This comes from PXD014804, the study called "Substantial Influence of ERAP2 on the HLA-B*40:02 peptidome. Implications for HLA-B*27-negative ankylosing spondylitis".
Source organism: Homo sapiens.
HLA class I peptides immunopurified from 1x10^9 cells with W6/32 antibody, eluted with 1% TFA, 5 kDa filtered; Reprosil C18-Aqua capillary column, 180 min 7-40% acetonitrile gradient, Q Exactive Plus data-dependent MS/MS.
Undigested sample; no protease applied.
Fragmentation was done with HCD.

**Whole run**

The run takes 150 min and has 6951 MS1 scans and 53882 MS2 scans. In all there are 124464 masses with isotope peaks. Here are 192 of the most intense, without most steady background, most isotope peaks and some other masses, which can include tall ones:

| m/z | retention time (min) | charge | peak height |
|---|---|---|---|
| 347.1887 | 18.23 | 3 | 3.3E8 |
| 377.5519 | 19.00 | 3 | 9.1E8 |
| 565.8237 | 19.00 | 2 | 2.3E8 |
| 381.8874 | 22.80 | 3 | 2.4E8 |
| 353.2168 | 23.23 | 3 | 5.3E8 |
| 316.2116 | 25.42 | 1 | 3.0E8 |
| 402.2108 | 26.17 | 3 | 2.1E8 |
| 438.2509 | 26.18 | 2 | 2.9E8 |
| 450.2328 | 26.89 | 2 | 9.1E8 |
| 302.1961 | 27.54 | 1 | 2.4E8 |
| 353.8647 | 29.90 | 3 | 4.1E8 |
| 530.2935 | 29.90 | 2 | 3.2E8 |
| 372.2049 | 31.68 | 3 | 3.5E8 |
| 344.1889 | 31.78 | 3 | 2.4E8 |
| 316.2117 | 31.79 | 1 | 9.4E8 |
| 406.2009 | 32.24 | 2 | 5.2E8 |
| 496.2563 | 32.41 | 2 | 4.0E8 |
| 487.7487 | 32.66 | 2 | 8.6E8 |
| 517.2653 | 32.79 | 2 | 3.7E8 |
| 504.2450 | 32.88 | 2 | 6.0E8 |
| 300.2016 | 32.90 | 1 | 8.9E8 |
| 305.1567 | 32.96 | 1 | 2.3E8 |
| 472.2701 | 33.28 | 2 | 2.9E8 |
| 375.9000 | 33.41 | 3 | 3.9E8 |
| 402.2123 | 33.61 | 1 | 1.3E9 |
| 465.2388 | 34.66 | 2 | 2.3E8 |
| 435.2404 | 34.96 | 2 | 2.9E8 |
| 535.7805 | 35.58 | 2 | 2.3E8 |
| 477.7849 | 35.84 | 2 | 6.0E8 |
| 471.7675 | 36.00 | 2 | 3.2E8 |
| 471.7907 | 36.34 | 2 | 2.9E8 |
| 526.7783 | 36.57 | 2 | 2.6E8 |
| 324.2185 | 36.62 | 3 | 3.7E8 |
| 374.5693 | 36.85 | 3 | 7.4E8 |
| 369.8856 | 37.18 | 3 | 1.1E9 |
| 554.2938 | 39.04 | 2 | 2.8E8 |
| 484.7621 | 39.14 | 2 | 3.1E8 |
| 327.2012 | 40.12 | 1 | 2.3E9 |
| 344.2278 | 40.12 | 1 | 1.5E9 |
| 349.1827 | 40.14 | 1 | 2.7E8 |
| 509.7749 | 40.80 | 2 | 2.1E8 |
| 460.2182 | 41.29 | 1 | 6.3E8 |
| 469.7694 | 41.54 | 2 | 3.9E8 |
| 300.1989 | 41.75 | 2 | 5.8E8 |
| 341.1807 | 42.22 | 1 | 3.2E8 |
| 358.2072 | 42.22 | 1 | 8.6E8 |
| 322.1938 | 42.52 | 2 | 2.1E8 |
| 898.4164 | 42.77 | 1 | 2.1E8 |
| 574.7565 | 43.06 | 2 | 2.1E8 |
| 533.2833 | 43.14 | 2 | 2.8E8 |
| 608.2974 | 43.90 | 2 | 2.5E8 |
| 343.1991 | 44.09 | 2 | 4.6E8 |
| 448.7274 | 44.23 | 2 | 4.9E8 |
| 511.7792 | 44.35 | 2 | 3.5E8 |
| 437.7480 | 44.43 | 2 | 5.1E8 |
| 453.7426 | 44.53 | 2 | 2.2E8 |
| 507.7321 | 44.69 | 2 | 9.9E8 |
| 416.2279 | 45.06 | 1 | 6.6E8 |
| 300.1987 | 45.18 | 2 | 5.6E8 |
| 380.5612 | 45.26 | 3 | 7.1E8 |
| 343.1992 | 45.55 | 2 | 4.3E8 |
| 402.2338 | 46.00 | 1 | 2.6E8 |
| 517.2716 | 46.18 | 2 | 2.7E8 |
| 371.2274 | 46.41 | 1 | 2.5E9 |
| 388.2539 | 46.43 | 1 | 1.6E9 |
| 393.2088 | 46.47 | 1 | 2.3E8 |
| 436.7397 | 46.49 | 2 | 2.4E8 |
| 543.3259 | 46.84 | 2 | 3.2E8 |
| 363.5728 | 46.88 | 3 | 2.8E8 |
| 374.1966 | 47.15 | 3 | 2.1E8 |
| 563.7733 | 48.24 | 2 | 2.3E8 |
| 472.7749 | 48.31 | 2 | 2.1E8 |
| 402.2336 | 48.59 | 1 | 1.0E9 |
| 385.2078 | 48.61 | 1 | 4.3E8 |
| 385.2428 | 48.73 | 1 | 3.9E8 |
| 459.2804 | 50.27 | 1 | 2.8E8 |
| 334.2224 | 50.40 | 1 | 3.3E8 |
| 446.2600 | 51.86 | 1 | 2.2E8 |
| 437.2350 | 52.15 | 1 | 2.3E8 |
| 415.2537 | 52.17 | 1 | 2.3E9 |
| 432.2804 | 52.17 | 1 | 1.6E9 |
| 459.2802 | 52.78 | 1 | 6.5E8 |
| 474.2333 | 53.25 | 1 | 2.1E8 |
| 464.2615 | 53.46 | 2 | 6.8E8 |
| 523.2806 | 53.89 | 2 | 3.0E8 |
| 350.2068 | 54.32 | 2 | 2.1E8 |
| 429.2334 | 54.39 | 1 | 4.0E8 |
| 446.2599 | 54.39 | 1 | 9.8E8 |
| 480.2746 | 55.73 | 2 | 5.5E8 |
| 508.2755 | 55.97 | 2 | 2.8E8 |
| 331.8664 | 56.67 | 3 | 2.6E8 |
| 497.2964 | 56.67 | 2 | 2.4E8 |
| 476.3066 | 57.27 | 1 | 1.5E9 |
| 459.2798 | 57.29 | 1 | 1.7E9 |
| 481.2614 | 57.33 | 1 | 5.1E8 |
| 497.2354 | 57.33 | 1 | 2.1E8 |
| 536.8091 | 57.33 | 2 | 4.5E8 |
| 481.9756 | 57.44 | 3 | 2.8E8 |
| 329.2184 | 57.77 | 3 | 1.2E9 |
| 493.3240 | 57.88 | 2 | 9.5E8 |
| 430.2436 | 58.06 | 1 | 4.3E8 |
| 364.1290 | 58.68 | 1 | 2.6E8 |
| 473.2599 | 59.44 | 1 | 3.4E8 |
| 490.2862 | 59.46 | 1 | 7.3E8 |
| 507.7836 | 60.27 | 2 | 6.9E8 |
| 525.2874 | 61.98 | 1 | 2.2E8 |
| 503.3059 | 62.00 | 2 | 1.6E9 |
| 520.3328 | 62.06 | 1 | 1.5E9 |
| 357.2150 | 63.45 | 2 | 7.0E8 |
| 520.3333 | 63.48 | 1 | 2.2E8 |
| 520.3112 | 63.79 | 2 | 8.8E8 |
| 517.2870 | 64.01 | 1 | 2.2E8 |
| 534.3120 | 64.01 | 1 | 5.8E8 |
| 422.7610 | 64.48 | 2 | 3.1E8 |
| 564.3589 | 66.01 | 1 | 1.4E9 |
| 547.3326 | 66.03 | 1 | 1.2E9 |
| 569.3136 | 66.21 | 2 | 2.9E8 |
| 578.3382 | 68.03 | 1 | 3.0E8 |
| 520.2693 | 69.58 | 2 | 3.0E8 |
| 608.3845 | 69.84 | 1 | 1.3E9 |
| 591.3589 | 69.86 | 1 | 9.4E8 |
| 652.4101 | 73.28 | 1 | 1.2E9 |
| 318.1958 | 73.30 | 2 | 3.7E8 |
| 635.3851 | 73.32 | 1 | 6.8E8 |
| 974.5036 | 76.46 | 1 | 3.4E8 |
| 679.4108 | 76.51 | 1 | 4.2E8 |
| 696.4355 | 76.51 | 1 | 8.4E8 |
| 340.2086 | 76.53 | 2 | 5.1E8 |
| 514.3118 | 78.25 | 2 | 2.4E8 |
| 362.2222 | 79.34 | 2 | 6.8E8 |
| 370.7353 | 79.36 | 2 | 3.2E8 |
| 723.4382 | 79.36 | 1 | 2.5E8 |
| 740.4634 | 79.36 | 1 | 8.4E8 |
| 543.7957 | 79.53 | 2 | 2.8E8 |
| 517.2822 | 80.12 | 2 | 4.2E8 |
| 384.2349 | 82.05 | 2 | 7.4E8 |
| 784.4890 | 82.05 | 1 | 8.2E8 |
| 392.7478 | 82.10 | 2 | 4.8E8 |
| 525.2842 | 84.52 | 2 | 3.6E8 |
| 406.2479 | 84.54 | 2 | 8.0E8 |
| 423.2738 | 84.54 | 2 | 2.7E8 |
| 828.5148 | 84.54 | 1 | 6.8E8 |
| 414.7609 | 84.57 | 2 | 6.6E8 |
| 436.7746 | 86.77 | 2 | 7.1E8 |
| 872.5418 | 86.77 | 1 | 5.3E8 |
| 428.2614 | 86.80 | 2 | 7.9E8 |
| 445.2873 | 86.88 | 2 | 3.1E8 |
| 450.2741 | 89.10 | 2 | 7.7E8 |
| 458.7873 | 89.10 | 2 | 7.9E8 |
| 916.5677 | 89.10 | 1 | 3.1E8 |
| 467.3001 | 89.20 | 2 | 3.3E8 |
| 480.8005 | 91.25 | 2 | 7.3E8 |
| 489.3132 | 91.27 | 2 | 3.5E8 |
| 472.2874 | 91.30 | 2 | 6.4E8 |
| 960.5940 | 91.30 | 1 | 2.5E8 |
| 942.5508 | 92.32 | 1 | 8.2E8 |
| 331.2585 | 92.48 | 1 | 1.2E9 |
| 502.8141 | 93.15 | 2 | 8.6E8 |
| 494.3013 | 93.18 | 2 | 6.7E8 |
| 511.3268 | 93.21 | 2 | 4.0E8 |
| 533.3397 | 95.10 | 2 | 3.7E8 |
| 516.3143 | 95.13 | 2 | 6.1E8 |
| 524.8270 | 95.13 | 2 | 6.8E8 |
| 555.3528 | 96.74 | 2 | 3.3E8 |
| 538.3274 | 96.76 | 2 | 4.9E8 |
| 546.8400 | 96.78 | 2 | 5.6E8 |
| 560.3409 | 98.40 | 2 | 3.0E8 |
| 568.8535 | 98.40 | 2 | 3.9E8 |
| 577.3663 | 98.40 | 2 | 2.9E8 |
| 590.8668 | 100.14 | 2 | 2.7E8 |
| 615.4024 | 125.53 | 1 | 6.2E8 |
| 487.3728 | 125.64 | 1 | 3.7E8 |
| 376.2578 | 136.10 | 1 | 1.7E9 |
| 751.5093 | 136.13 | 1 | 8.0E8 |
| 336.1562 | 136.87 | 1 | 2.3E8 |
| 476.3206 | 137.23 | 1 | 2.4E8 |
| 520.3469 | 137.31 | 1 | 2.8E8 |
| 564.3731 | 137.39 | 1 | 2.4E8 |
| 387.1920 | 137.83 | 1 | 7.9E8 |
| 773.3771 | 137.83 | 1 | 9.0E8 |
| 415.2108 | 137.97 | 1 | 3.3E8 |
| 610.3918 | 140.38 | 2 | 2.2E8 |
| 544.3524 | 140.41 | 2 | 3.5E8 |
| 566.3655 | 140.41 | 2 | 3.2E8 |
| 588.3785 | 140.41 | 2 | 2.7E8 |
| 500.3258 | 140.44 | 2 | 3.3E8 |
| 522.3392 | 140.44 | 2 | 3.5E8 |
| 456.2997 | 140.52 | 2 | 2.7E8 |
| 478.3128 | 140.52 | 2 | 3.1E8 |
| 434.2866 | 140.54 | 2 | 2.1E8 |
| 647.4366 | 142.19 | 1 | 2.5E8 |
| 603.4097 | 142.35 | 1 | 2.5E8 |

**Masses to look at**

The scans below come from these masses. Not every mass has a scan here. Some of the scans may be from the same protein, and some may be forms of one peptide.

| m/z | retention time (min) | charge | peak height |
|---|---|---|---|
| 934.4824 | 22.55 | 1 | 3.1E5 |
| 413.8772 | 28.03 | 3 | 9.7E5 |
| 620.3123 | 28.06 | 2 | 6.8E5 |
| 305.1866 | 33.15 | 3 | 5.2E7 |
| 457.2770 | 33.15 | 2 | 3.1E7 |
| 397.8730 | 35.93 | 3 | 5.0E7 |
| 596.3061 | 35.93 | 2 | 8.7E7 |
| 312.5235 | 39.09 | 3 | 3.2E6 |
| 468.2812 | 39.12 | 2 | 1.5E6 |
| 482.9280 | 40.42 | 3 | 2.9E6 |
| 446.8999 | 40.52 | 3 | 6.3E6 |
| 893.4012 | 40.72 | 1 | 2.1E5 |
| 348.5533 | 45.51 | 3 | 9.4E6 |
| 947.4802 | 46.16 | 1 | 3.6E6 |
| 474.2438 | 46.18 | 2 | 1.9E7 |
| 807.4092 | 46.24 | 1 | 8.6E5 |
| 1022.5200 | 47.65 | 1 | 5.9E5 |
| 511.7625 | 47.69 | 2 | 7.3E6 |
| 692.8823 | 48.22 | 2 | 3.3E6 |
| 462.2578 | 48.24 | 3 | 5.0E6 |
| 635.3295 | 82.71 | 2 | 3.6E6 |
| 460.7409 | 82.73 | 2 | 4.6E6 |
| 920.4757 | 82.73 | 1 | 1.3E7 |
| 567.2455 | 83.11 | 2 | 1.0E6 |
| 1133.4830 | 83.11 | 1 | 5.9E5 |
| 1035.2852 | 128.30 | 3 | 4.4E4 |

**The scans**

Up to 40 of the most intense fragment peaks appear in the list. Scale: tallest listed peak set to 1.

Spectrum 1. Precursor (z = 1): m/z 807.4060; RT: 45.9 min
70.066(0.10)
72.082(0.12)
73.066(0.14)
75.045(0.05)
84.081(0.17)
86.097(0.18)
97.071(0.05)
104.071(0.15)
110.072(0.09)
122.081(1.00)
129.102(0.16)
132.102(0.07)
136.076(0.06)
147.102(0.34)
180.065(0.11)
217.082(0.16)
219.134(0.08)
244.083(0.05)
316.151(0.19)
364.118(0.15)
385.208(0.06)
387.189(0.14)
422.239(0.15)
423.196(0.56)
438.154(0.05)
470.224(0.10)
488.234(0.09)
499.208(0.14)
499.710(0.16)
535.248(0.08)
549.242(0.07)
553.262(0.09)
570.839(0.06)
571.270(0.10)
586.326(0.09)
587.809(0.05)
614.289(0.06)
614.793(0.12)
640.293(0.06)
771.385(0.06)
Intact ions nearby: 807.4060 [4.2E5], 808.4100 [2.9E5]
Call: SEVATTSL
Match confidence: near certain, 99%
Protein: E3 SUMO-protein ligase PIAS3 (PIAS3, Q9Y6X2)
Ions assigned:
72.082	imm V
86.097	imm L/I
132.102	y1
217.082	b2
219.134	y2
316.151	b3
387.189	b4
470.224	b5-H2O
488.234	b5
571.270	b6-H2O

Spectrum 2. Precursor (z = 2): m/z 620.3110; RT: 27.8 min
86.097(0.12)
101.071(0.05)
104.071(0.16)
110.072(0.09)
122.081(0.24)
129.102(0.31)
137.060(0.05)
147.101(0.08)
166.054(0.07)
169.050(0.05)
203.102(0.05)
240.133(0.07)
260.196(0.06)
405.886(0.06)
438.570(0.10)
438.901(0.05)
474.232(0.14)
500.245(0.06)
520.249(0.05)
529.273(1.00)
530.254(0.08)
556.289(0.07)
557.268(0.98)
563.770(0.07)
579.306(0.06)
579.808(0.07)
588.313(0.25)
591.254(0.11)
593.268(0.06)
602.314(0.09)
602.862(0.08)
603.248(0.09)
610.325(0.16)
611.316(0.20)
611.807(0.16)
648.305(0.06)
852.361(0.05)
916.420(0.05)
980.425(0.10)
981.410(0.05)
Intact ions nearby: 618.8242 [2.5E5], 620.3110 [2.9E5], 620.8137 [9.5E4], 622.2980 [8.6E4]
Call: REYAQGM[+15.9949]QKL
Match confidence: very likely, 90%
Protein: F-BAR and double SH3 domains protein 2 (FCHSD2, O94868)
Ions assigned:
86.097	imm L/I
101.071	imm Q
260.196	y2
520.249	b4
588.313	precursor-CH4SO^2
648.305	b5
852.361	b7
916.420	b8-CH4SO
980.425	b8

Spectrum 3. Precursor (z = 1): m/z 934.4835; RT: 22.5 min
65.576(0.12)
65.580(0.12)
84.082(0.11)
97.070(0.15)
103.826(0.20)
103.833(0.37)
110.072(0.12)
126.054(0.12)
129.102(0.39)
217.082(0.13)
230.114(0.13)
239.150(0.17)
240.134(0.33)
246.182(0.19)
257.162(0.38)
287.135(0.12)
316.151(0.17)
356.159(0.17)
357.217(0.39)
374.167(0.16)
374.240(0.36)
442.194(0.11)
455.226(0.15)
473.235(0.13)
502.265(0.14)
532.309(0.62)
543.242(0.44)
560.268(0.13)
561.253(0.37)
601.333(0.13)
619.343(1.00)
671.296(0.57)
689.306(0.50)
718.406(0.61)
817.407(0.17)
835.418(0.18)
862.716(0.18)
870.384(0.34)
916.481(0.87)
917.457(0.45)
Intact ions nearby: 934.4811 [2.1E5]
Call: SEVSGTQKV
Match confidence: near certain, 99%
Protein: Trinucleotide repeat-containing gene 6A protein (TNRC6A, Q8NDV7)
Ions assigned:
84.082	imm K-NH3
217.082	b2
230.114	TQ internal
246.182	y2
257.162	QK internal
287.135	GTQ internal
316.151	b3
374.167	SGTQ internal
374.240	y3
442.194	b5-H2O
532.309	y5
543.242	b6-H2O
561.253	b6
601.333	y6-H2O
619.343	y6
671.296	b7-H2O
689.306	b7
718.406	y7
817.407	b8
916.481	precursor-H2O
917.457	precursor-NH3

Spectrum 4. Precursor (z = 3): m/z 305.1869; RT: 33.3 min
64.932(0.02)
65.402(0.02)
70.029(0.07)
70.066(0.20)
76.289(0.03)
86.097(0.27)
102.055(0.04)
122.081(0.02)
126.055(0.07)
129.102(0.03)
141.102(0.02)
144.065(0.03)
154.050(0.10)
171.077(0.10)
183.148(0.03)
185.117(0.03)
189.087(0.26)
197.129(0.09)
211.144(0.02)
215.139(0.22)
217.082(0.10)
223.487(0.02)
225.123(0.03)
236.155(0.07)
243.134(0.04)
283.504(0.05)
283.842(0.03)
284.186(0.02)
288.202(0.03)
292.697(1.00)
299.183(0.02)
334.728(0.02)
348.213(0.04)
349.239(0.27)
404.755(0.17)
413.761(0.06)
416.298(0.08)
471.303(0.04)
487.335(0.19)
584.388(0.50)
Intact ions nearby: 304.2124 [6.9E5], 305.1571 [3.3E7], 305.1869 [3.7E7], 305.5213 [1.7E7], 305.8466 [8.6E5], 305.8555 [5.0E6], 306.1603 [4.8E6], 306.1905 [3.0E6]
Call: SELPAKRL
Match confidence: near certain, 99%
Protein: Cip1-interacting zinc finger protein (CIZ1, Q9ULV3)
Ions assigned:
70.066	imm P
86.097	imm L/I
102.055	imm E
183.148	LP-CO internal
189.087	a2
211.144	LP internal
215.139	EL-CO internal
217.082	b2
225.123	EL-H2O internal
243.134	EL internal
284.186	y5-NH3^2
288.202	y2
292.697	y5^2
299.183	precursor-H2O^3
349.239	y6^2
404.755	y7-H2O^2
413.761	y7^2
416.298	y3
487.335	y4
584.388	y5

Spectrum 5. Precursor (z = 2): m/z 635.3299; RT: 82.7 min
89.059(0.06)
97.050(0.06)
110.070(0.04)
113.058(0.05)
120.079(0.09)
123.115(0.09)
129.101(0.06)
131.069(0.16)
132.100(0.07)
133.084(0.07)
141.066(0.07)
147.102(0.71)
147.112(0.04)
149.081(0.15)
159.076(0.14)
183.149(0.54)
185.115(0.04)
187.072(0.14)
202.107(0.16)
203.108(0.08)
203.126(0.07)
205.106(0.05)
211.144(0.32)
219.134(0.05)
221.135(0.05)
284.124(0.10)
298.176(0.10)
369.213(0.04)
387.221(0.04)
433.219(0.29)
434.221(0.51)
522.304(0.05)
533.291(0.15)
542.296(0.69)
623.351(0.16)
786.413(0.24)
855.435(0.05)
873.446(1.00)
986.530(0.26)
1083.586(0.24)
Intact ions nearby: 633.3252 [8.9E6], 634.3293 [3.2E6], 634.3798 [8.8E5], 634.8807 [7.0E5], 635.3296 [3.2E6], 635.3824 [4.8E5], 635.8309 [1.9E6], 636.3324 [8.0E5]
Call: GEPLSYTRFSL
Match confidence: near certain, 99%
Protein: Transferrin receptor protein 1 (TFRC, P02786)
Ions assigned:
120.079	imm F
132.100	y1
159.076	a2
183.149	PL-CO internal
187.072	b2
211.144	PL internal
219.134	y2
284.124	b3
298.176	PLS internal
522.304	y4
533.291	y9-H2O^2
542.296	y9^2
623.351	y5
786.413	y6
855.435	y7-H2O
873.446	y7
986.530	y8
1083.586	y9

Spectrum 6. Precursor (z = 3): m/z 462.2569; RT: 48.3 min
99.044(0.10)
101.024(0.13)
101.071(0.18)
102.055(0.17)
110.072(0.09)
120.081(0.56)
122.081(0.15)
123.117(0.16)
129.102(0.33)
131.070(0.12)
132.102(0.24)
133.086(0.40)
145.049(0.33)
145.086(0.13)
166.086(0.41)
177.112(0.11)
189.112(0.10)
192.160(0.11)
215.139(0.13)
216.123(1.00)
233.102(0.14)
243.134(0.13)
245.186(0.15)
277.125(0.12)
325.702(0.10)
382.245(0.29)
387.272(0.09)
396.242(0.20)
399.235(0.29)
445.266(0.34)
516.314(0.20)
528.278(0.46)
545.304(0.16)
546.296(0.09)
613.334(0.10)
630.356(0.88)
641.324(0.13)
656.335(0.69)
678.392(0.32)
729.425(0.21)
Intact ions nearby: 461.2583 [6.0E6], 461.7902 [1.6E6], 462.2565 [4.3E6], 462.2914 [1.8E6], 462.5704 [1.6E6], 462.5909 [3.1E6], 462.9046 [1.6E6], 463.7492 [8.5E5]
Call: REIEQVNERVL
Match confidence: near certain, 99%
Protein: TCF3 fusion partner (TFPT, P0C1Z6)
Ions assigned:
101.071	imm Q
102.055	imm E
132.102	y1
387.272	y3
399.235	b3
516.314	y4
528.278	b4
613.334	y5-NH3
630.356	y5
656.335	b5
729.425	y6

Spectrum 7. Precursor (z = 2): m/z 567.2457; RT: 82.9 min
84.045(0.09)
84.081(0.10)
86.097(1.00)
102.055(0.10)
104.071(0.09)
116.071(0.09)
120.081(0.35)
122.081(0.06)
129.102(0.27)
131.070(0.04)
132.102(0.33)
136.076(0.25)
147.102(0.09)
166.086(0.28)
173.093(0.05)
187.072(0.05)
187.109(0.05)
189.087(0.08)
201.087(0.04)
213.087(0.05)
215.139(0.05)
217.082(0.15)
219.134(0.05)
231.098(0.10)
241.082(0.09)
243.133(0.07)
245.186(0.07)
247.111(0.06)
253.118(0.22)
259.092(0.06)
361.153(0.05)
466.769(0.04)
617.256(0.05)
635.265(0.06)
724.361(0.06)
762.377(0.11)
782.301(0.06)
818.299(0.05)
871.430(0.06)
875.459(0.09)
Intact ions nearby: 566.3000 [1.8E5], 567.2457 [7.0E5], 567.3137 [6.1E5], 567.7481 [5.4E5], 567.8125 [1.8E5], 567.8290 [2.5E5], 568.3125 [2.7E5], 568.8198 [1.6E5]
Call: EEYGGVM[+15.9949]VSF
Match confidence: near certain, 99%
Protein: Vigilin (HDLBP, Q00341)
Ions assigned:
84.045	imm E-H2O
102.055	a1
120.081	imm F
136.076	imm Y
166.086	y1
231.098	a2
241.082	b2-H2O
253.118	y2
259.092	b2
361.153	GGVM[+15.9949] internal
617.256	b6-H2O
635.265	b6
782.301	b7

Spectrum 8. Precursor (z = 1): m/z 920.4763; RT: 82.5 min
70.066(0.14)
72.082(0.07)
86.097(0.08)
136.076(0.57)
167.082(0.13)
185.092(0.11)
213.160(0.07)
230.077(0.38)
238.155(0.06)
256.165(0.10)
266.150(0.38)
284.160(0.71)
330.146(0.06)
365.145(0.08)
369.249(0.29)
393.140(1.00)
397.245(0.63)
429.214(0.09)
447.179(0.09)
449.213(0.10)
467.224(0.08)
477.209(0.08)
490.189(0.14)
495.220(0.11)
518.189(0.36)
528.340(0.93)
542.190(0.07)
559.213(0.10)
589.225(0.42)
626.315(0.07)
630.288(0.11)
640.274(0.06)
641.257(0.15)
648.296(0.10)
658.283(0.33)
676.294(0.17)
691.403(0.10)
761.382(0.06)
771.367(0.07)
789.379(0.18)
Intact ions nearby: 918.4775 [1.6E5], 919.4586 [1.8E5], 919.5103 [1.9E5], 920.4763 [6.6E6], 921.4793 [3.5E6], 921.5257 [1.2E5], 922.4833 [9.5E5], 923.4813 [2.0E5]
Call: NDYPSVIL
Match confidence: near certain, 99%
Protein: Protein C-ets-1 (ETS1, P14921)
Ions assigned:
70.066	imm P
72.082	imm V
86.097	imm L/I
136.076	imm Y
167.082	PS-H2O internal
185.092	PS internal
213.160	VI internal
230.077	b2
266.150	PSV-H2O internal
284.160	PSV internal
365.145	a3
393.140	b3
397.245	PSVI internal
490.189	b4
528.340	y5
559.213	b5-H2O
648.296	a6
658.283	b6-H2O
676.294	b6
691.403	y6
761.382	a7
771.367	b7-H2O
789.379	b7

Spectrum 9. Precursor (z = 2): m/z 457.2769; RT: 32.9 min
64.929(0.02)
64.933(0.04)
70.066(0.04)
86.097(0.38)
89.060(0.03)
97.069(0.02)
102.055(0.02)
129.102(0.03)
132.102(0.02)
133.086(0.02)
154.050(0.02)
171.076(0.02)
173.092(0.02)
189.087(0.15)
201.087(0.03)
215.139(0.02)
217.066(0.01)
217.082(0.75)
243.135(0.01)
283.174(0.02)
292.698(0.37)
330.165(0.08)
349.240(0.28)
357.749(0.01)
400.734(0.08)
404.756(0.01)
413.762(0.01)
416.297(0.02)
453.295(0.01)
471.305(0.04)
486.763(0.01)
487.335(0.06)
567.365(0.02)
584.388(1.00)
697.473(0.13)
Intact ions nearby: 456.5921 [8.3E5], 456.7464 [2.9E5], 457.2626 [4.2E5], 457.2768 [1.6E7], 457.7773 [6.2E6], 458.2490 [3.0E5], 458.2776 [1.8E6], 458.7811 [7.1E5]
Same neutral mass as scan 4, in a different charge state and at about the same time. The peaks in common include scan 4's b2, y3, y4, y5, y5^2, y6^2 and y7^2.
Call: SELPAKRL
Match confidence: near certain, 99%
Protein: Cip1-interacting zinc finger protein (CIZ1, Q9ULV3)
Ions assigned:
70.066	imm P
86.097	imm L/I
102.055	imm E
132.102	y1
189.087	a2
215.139	EL-CO internal
217.082	b2
243.135	EL internal
292.698	y5^2
330.165	b3
349.240	y6^2
404.756	y7-H2O^2
413.762	y7^2
416.297	y3
453.295	PAKR internal
487.335	y4
567.365	y5-NH3
584.388	y5
697.473	y6

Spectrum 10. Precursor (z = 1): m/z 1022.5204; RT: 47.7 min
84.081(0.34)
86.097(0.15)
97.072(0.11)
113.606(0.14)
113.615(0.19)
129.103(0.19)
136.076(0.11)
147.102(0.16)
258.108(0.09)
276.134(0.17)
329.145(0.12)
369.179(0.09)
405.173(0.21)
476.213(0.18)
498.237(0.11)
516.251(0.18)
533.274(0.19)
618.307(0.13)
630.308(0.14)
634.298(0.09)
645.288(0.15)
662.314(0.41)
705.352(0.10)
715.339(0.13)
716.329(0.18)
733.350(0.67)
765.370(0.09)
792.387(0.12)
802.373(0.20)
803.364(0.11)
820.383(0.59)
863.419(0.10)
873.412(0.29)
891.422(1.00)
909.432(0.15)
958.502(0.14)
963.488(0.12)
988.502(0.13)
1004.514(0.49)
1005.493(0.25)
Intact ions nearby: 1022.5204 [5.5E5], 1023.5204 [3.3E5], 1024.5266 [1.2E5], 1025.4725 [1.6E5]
Call: KEFQEASAL
Match confidence: near certain, 99%
Protein: G-protein coupled receptor 35 (GPR35, Q9HC97)
Ions assigned:
84.081	imm K-NH3
86.097	imm L/I
258.108	QE internal
276.134	FQ internal
329.145	QEA internal
405.173	EFQ internal
476.213	FQEA internal
516.251	b4-NH3
533.274	b4
618.307	y6
645.288	b5-NH3
662.314	b5
705.352	a6
715.339	b6-H2O
716.329	b6-NH3
733.350	b6
765.370	y7
792.387	a7
802.373	b7-H2O
803.364	b7-NH3
820.383	b7
863.419	a8
873.412	b8-H2O
891.422	b8
1004.514	precursor-H2O
1005.493	precursor-NH3

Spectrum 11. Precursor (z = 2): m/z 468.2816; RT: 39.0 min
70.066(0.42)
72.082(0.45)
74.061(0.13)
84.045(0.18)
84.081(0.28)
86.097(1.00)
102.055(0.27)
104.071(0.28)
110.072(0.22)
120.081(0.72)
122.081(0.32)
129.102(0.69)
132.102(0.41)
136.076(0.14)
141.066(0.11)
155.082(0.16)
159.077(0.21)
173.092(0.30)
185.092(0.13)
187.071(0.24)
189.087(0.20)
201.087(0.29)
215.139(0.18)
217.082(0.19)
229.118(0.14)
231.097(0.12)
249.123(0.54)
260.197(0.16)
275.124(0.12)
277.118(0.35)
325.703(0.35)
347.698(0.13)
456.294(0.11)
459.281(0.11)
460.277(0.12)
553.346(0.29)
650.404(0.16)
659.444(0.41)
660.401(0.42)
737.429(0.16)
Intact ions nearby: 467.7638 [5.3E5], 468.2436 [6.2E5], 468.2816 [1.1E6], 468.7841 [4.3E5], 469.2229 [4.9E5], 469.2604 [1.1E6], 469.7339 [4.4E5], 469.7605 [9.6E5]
Call: FETAVKKL
Match confidence: very likely, 90%
Protein: E3 SUMO-protein ligase RanBP2 (RANBP2, P49792)
Ions assigned:
72.082	imm V
74.061	imm T
84.045	imm E-H2O
84.081	imm K-NH3
86.097	imm L/I
102.055	imm E
120.081	imm F
132.102	y1
249.123	a2
260.197	y2
277.118	b2
459.281	precursor-H2O^2
659.444	y6

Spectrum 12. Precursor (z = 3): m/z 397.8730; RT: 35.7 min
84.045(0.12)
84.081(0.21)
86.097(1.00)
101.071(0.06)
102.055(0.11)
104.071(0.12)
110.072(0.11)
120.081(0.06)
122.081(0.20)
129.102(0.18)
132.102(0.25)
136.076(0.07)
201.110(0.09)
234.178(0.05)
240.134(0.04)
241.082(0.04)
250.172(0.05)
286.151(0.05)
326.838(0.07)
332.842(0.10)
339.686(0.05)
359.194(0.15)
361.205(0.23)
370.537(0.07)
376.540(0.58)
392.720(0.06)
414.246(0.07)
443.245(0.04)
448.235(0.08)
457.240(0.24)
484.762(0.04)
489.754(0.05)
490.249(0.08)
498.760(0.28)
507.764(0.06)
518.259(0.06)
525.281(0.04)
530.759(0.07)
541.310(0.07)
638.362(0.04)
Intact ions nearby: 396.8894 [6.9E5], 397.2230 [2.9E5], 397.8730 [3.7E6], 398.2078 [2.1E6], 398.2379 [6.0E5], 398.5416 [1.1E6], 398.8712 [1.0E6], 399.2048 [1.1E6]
Call: REKLQEEM[+15.9949]L
Match confidence: near certain, 99%
Protein: Vimentin (VIM, P08670)
Ions assigned:
84.045	imm E-H2O
84.081	imm K-NH3
86.097	imm L/I
101.071	imm Q
102.055	imm E
132.102	y1
286.151	b2
376.540	precursor-CH4SO^3
392.720	b6^2
414.246	b3
448.235	b7-H2O^2
457.240	b7^2
518.259	y8^2
530.759	b8^2
638.362	b5-NH3

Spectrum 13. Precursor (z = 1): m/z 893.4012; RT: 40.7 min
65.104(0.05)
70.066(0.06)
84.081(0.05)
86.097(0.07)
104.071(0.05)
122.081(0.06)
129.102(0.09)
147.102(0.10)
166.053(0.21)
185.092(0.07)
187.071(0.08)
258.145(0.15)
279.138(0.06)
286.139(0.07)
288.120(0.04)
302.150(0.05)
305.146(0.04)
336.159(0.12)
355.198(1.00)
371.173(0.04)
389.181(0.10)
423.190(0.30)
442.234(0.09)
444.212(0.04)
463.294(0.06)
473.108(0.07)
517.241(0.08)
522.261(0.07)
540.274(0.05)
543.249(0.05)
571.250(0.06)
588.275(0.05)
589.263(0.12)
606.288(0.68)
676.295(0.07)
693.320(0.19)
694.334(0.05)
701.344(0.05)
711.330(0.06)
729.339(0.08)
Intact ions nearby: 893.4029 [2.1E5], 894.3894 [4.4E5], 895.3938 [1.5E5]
Call: AESPGFSQA
Match confidence: near certain, 99%
Protein: F-BAR and double SH3 domains protein 2 (FCHSD2, O94868)
Ions assigned:
70.066	imm P
288.120	b3
302.150	PGF internal
305.146	y3
389.181	SPGF internal
517.241	PGFSQ internal
571.250	b6-H2O
588.275	y6-H2O
589.263	b6
606.288	y6
676.295	b7
693.320	y7
Probably co-isolated: GEGEVSGLM[+15.9949], charge 1, m/z 894.38; its peaks: y1 166.053, b2 187.071, y2 279.138, y3 336.159, y4 423.190, y5 522.261, b8 729.339

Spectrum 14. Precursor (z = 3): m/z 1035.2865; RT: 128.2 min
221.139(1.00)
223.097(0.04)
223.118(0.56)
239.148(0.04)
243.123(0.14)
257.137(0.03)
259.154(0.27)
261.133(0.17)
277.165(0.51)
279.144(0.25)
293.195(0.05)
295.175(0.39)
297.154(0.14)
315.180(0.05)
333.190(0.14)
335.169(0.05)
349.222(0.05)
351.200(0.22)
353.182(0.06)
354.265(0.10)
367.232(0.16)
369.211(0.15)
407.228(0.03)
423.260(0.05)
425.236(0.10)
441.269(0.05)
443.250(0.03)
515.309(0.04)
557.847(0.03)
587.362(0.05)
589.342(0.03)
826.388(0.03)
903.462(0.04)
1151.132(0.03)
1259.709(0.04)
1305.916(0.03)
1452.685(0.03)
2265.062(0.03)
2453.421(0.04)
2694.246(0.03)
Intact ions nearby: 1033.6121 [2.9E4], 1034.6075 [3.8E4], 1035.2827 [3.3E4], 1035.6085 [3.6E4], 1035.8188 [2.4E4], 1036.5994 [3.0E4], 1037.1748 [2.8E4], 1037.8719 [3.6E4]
Call: none found

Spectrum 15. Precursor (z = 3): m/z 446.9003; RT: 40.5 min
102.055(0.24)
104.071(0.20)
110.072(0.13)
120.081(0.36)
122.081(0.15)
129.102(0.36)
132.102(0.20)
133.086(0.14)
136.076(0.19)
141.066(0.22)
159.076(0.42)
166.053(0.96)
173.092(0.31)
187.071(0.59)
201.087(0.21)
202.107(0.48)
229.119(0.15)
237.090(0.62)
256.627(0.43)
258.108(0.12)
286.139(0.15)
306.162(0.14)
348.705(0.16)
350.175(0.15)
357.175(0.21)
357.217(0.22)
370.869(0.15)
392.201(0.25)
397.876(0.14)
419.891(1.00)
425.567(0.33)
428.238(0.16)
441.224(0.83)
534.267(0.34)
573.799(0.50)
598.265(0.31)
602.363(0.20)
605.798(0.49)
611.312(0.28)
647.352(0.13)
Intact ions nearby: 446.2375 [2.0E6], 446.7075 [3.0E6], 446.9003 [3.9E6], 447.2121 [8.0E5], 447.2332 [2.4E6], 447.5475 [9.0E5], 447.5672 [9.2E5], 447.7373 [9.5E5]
Call: KERDVIM[+15.9949]REF
Match confidence: toss-up, 60%
Protein: Eukaryotic initiation factor 4A-II (EIF4A2, Q14240) (or a close relative), if the peptide is right
Ions assigned:
102.055	imm E
120.081	imm F
256.627	b4-NH3^2
306.162	b5-NH3^2
425.567	precursor-CH4SO^3
441.224	precursor-NH3^3
534.267	y4-CH4SO
573.799	y9-CH4SO^2
598.265	y4
605.798	y9^2
611.312	b5-NH3
647.352	y5-CH4SO

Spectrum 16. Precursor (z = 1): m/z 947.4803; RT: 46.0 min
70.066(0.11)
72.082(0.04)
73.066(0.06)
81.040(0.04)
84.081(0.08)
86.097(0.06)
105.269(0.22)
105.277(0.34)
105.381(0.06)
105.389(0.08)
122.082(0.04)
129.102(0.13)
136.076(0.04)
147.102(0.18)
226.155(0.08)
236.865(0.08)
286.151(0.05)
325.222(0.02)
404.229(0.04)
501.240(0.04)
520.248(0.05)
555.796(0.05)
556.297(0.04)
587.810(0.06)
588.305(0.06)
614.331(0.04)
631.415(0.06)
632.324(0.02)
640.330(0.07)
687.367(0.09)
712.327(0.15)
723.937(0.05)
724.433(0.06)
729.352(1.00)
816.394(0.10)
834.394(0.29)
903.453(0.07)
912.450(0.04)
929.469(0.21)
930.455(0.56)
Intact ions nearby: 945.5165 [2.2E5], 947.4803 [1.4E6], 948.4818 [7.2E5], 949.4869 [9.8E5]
Call: RETNLDSL
Match confidence: very likely, 95%
Protein: Vimentin (VIM, P08670)
Ions assigned:
86.097	imm L/I
286.151	b2
501.240	b4
614.331	b5
712.327	b6-NH3
729.352	b6
816.394	b7
929.469	precursor-H2O
930.455	precursor-NH3

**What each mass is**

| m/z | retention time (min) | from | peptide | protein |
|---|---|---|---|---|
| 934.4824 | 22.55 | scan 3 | SEVSGTQKV | TNRC6A |
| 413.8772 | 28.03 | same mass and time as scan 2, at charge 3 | REYAQGM[+15.9949]QKL | FCHSD2 |
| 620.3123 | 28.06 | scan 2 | REYAQGM[+15.9949]QKL | FCHSD2 |
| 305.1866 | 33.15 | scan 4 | SELPAKRL | CIZ1 |
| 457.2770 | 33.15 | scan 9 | SELPAKRL | CIZ1 |
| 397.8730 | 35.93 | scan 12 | REKLQEEM[+15.9949]L | VIM |
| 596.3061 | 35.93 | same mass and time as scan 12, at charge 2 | REKLQEEM[+15.9949]L | VIM |
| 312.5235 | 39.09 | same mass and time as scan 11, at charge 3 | FETAVKKL | RANBP2 |
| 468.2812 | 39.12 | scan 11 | FETAVKKL | RANBP2 |
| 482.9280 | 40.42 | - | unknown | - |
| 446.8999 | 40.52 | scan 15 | KERDVIM[+15.9949]REF (uncertain) | EIF4A2 (or a close relative), if the peptide is right |
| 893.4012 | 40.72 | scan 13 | AESPGFSQA | FCHSD2 |
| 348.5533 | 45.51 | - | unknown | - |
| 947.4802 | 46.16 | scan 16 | RETNLDSL | VIM |
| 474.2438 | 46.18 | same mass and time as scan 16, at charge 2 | RETNLDSL | VIM |
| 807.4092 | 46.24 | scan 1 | SEVATTSL | PIAS3 |
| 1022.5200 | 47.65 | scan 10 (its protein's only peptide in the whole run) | KEFQEASAL | GPR35 (rests on one peptide) |
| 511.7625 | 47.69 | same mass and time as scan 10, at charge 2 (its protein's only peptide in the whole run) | KEFQEASAL | GPR35 (rests on one peptide) |
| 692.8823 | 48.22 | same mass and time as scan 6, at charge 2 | REIEQVNERVL | TFPT |
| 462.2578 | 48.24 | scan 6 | REIEQVNERVL | TFPT |
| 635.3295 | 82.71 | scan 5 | GEPLSYTRFSL | TFRC |
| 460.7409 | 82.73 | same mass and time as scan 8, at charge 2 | NDYPSVIL | ETS1 |
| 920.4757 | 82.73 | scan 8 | NDYPSVIL | ETS1 |
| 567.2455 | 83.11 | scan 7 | EEYGGVM[+15.9949]VSF | HDLBP |
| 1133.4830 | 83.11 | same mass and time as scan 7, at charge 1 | EEYGGVM[+15.9949]VSF | HDLBP |
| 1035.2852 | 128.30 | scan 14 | unknown | - |

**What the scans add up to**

- Scans 2 and 13: 2 peptides of F-BAR and double SH3 domains protein 2 (FCHSD2, O94868). These scans cover residues 51-60 and 691-699 of its 740 residues.
- Scans 12 and 16: 2 peptides of Vimentin (VIM, P08670). These scans cover residues 186-194 and 424-431 of its 466 residues.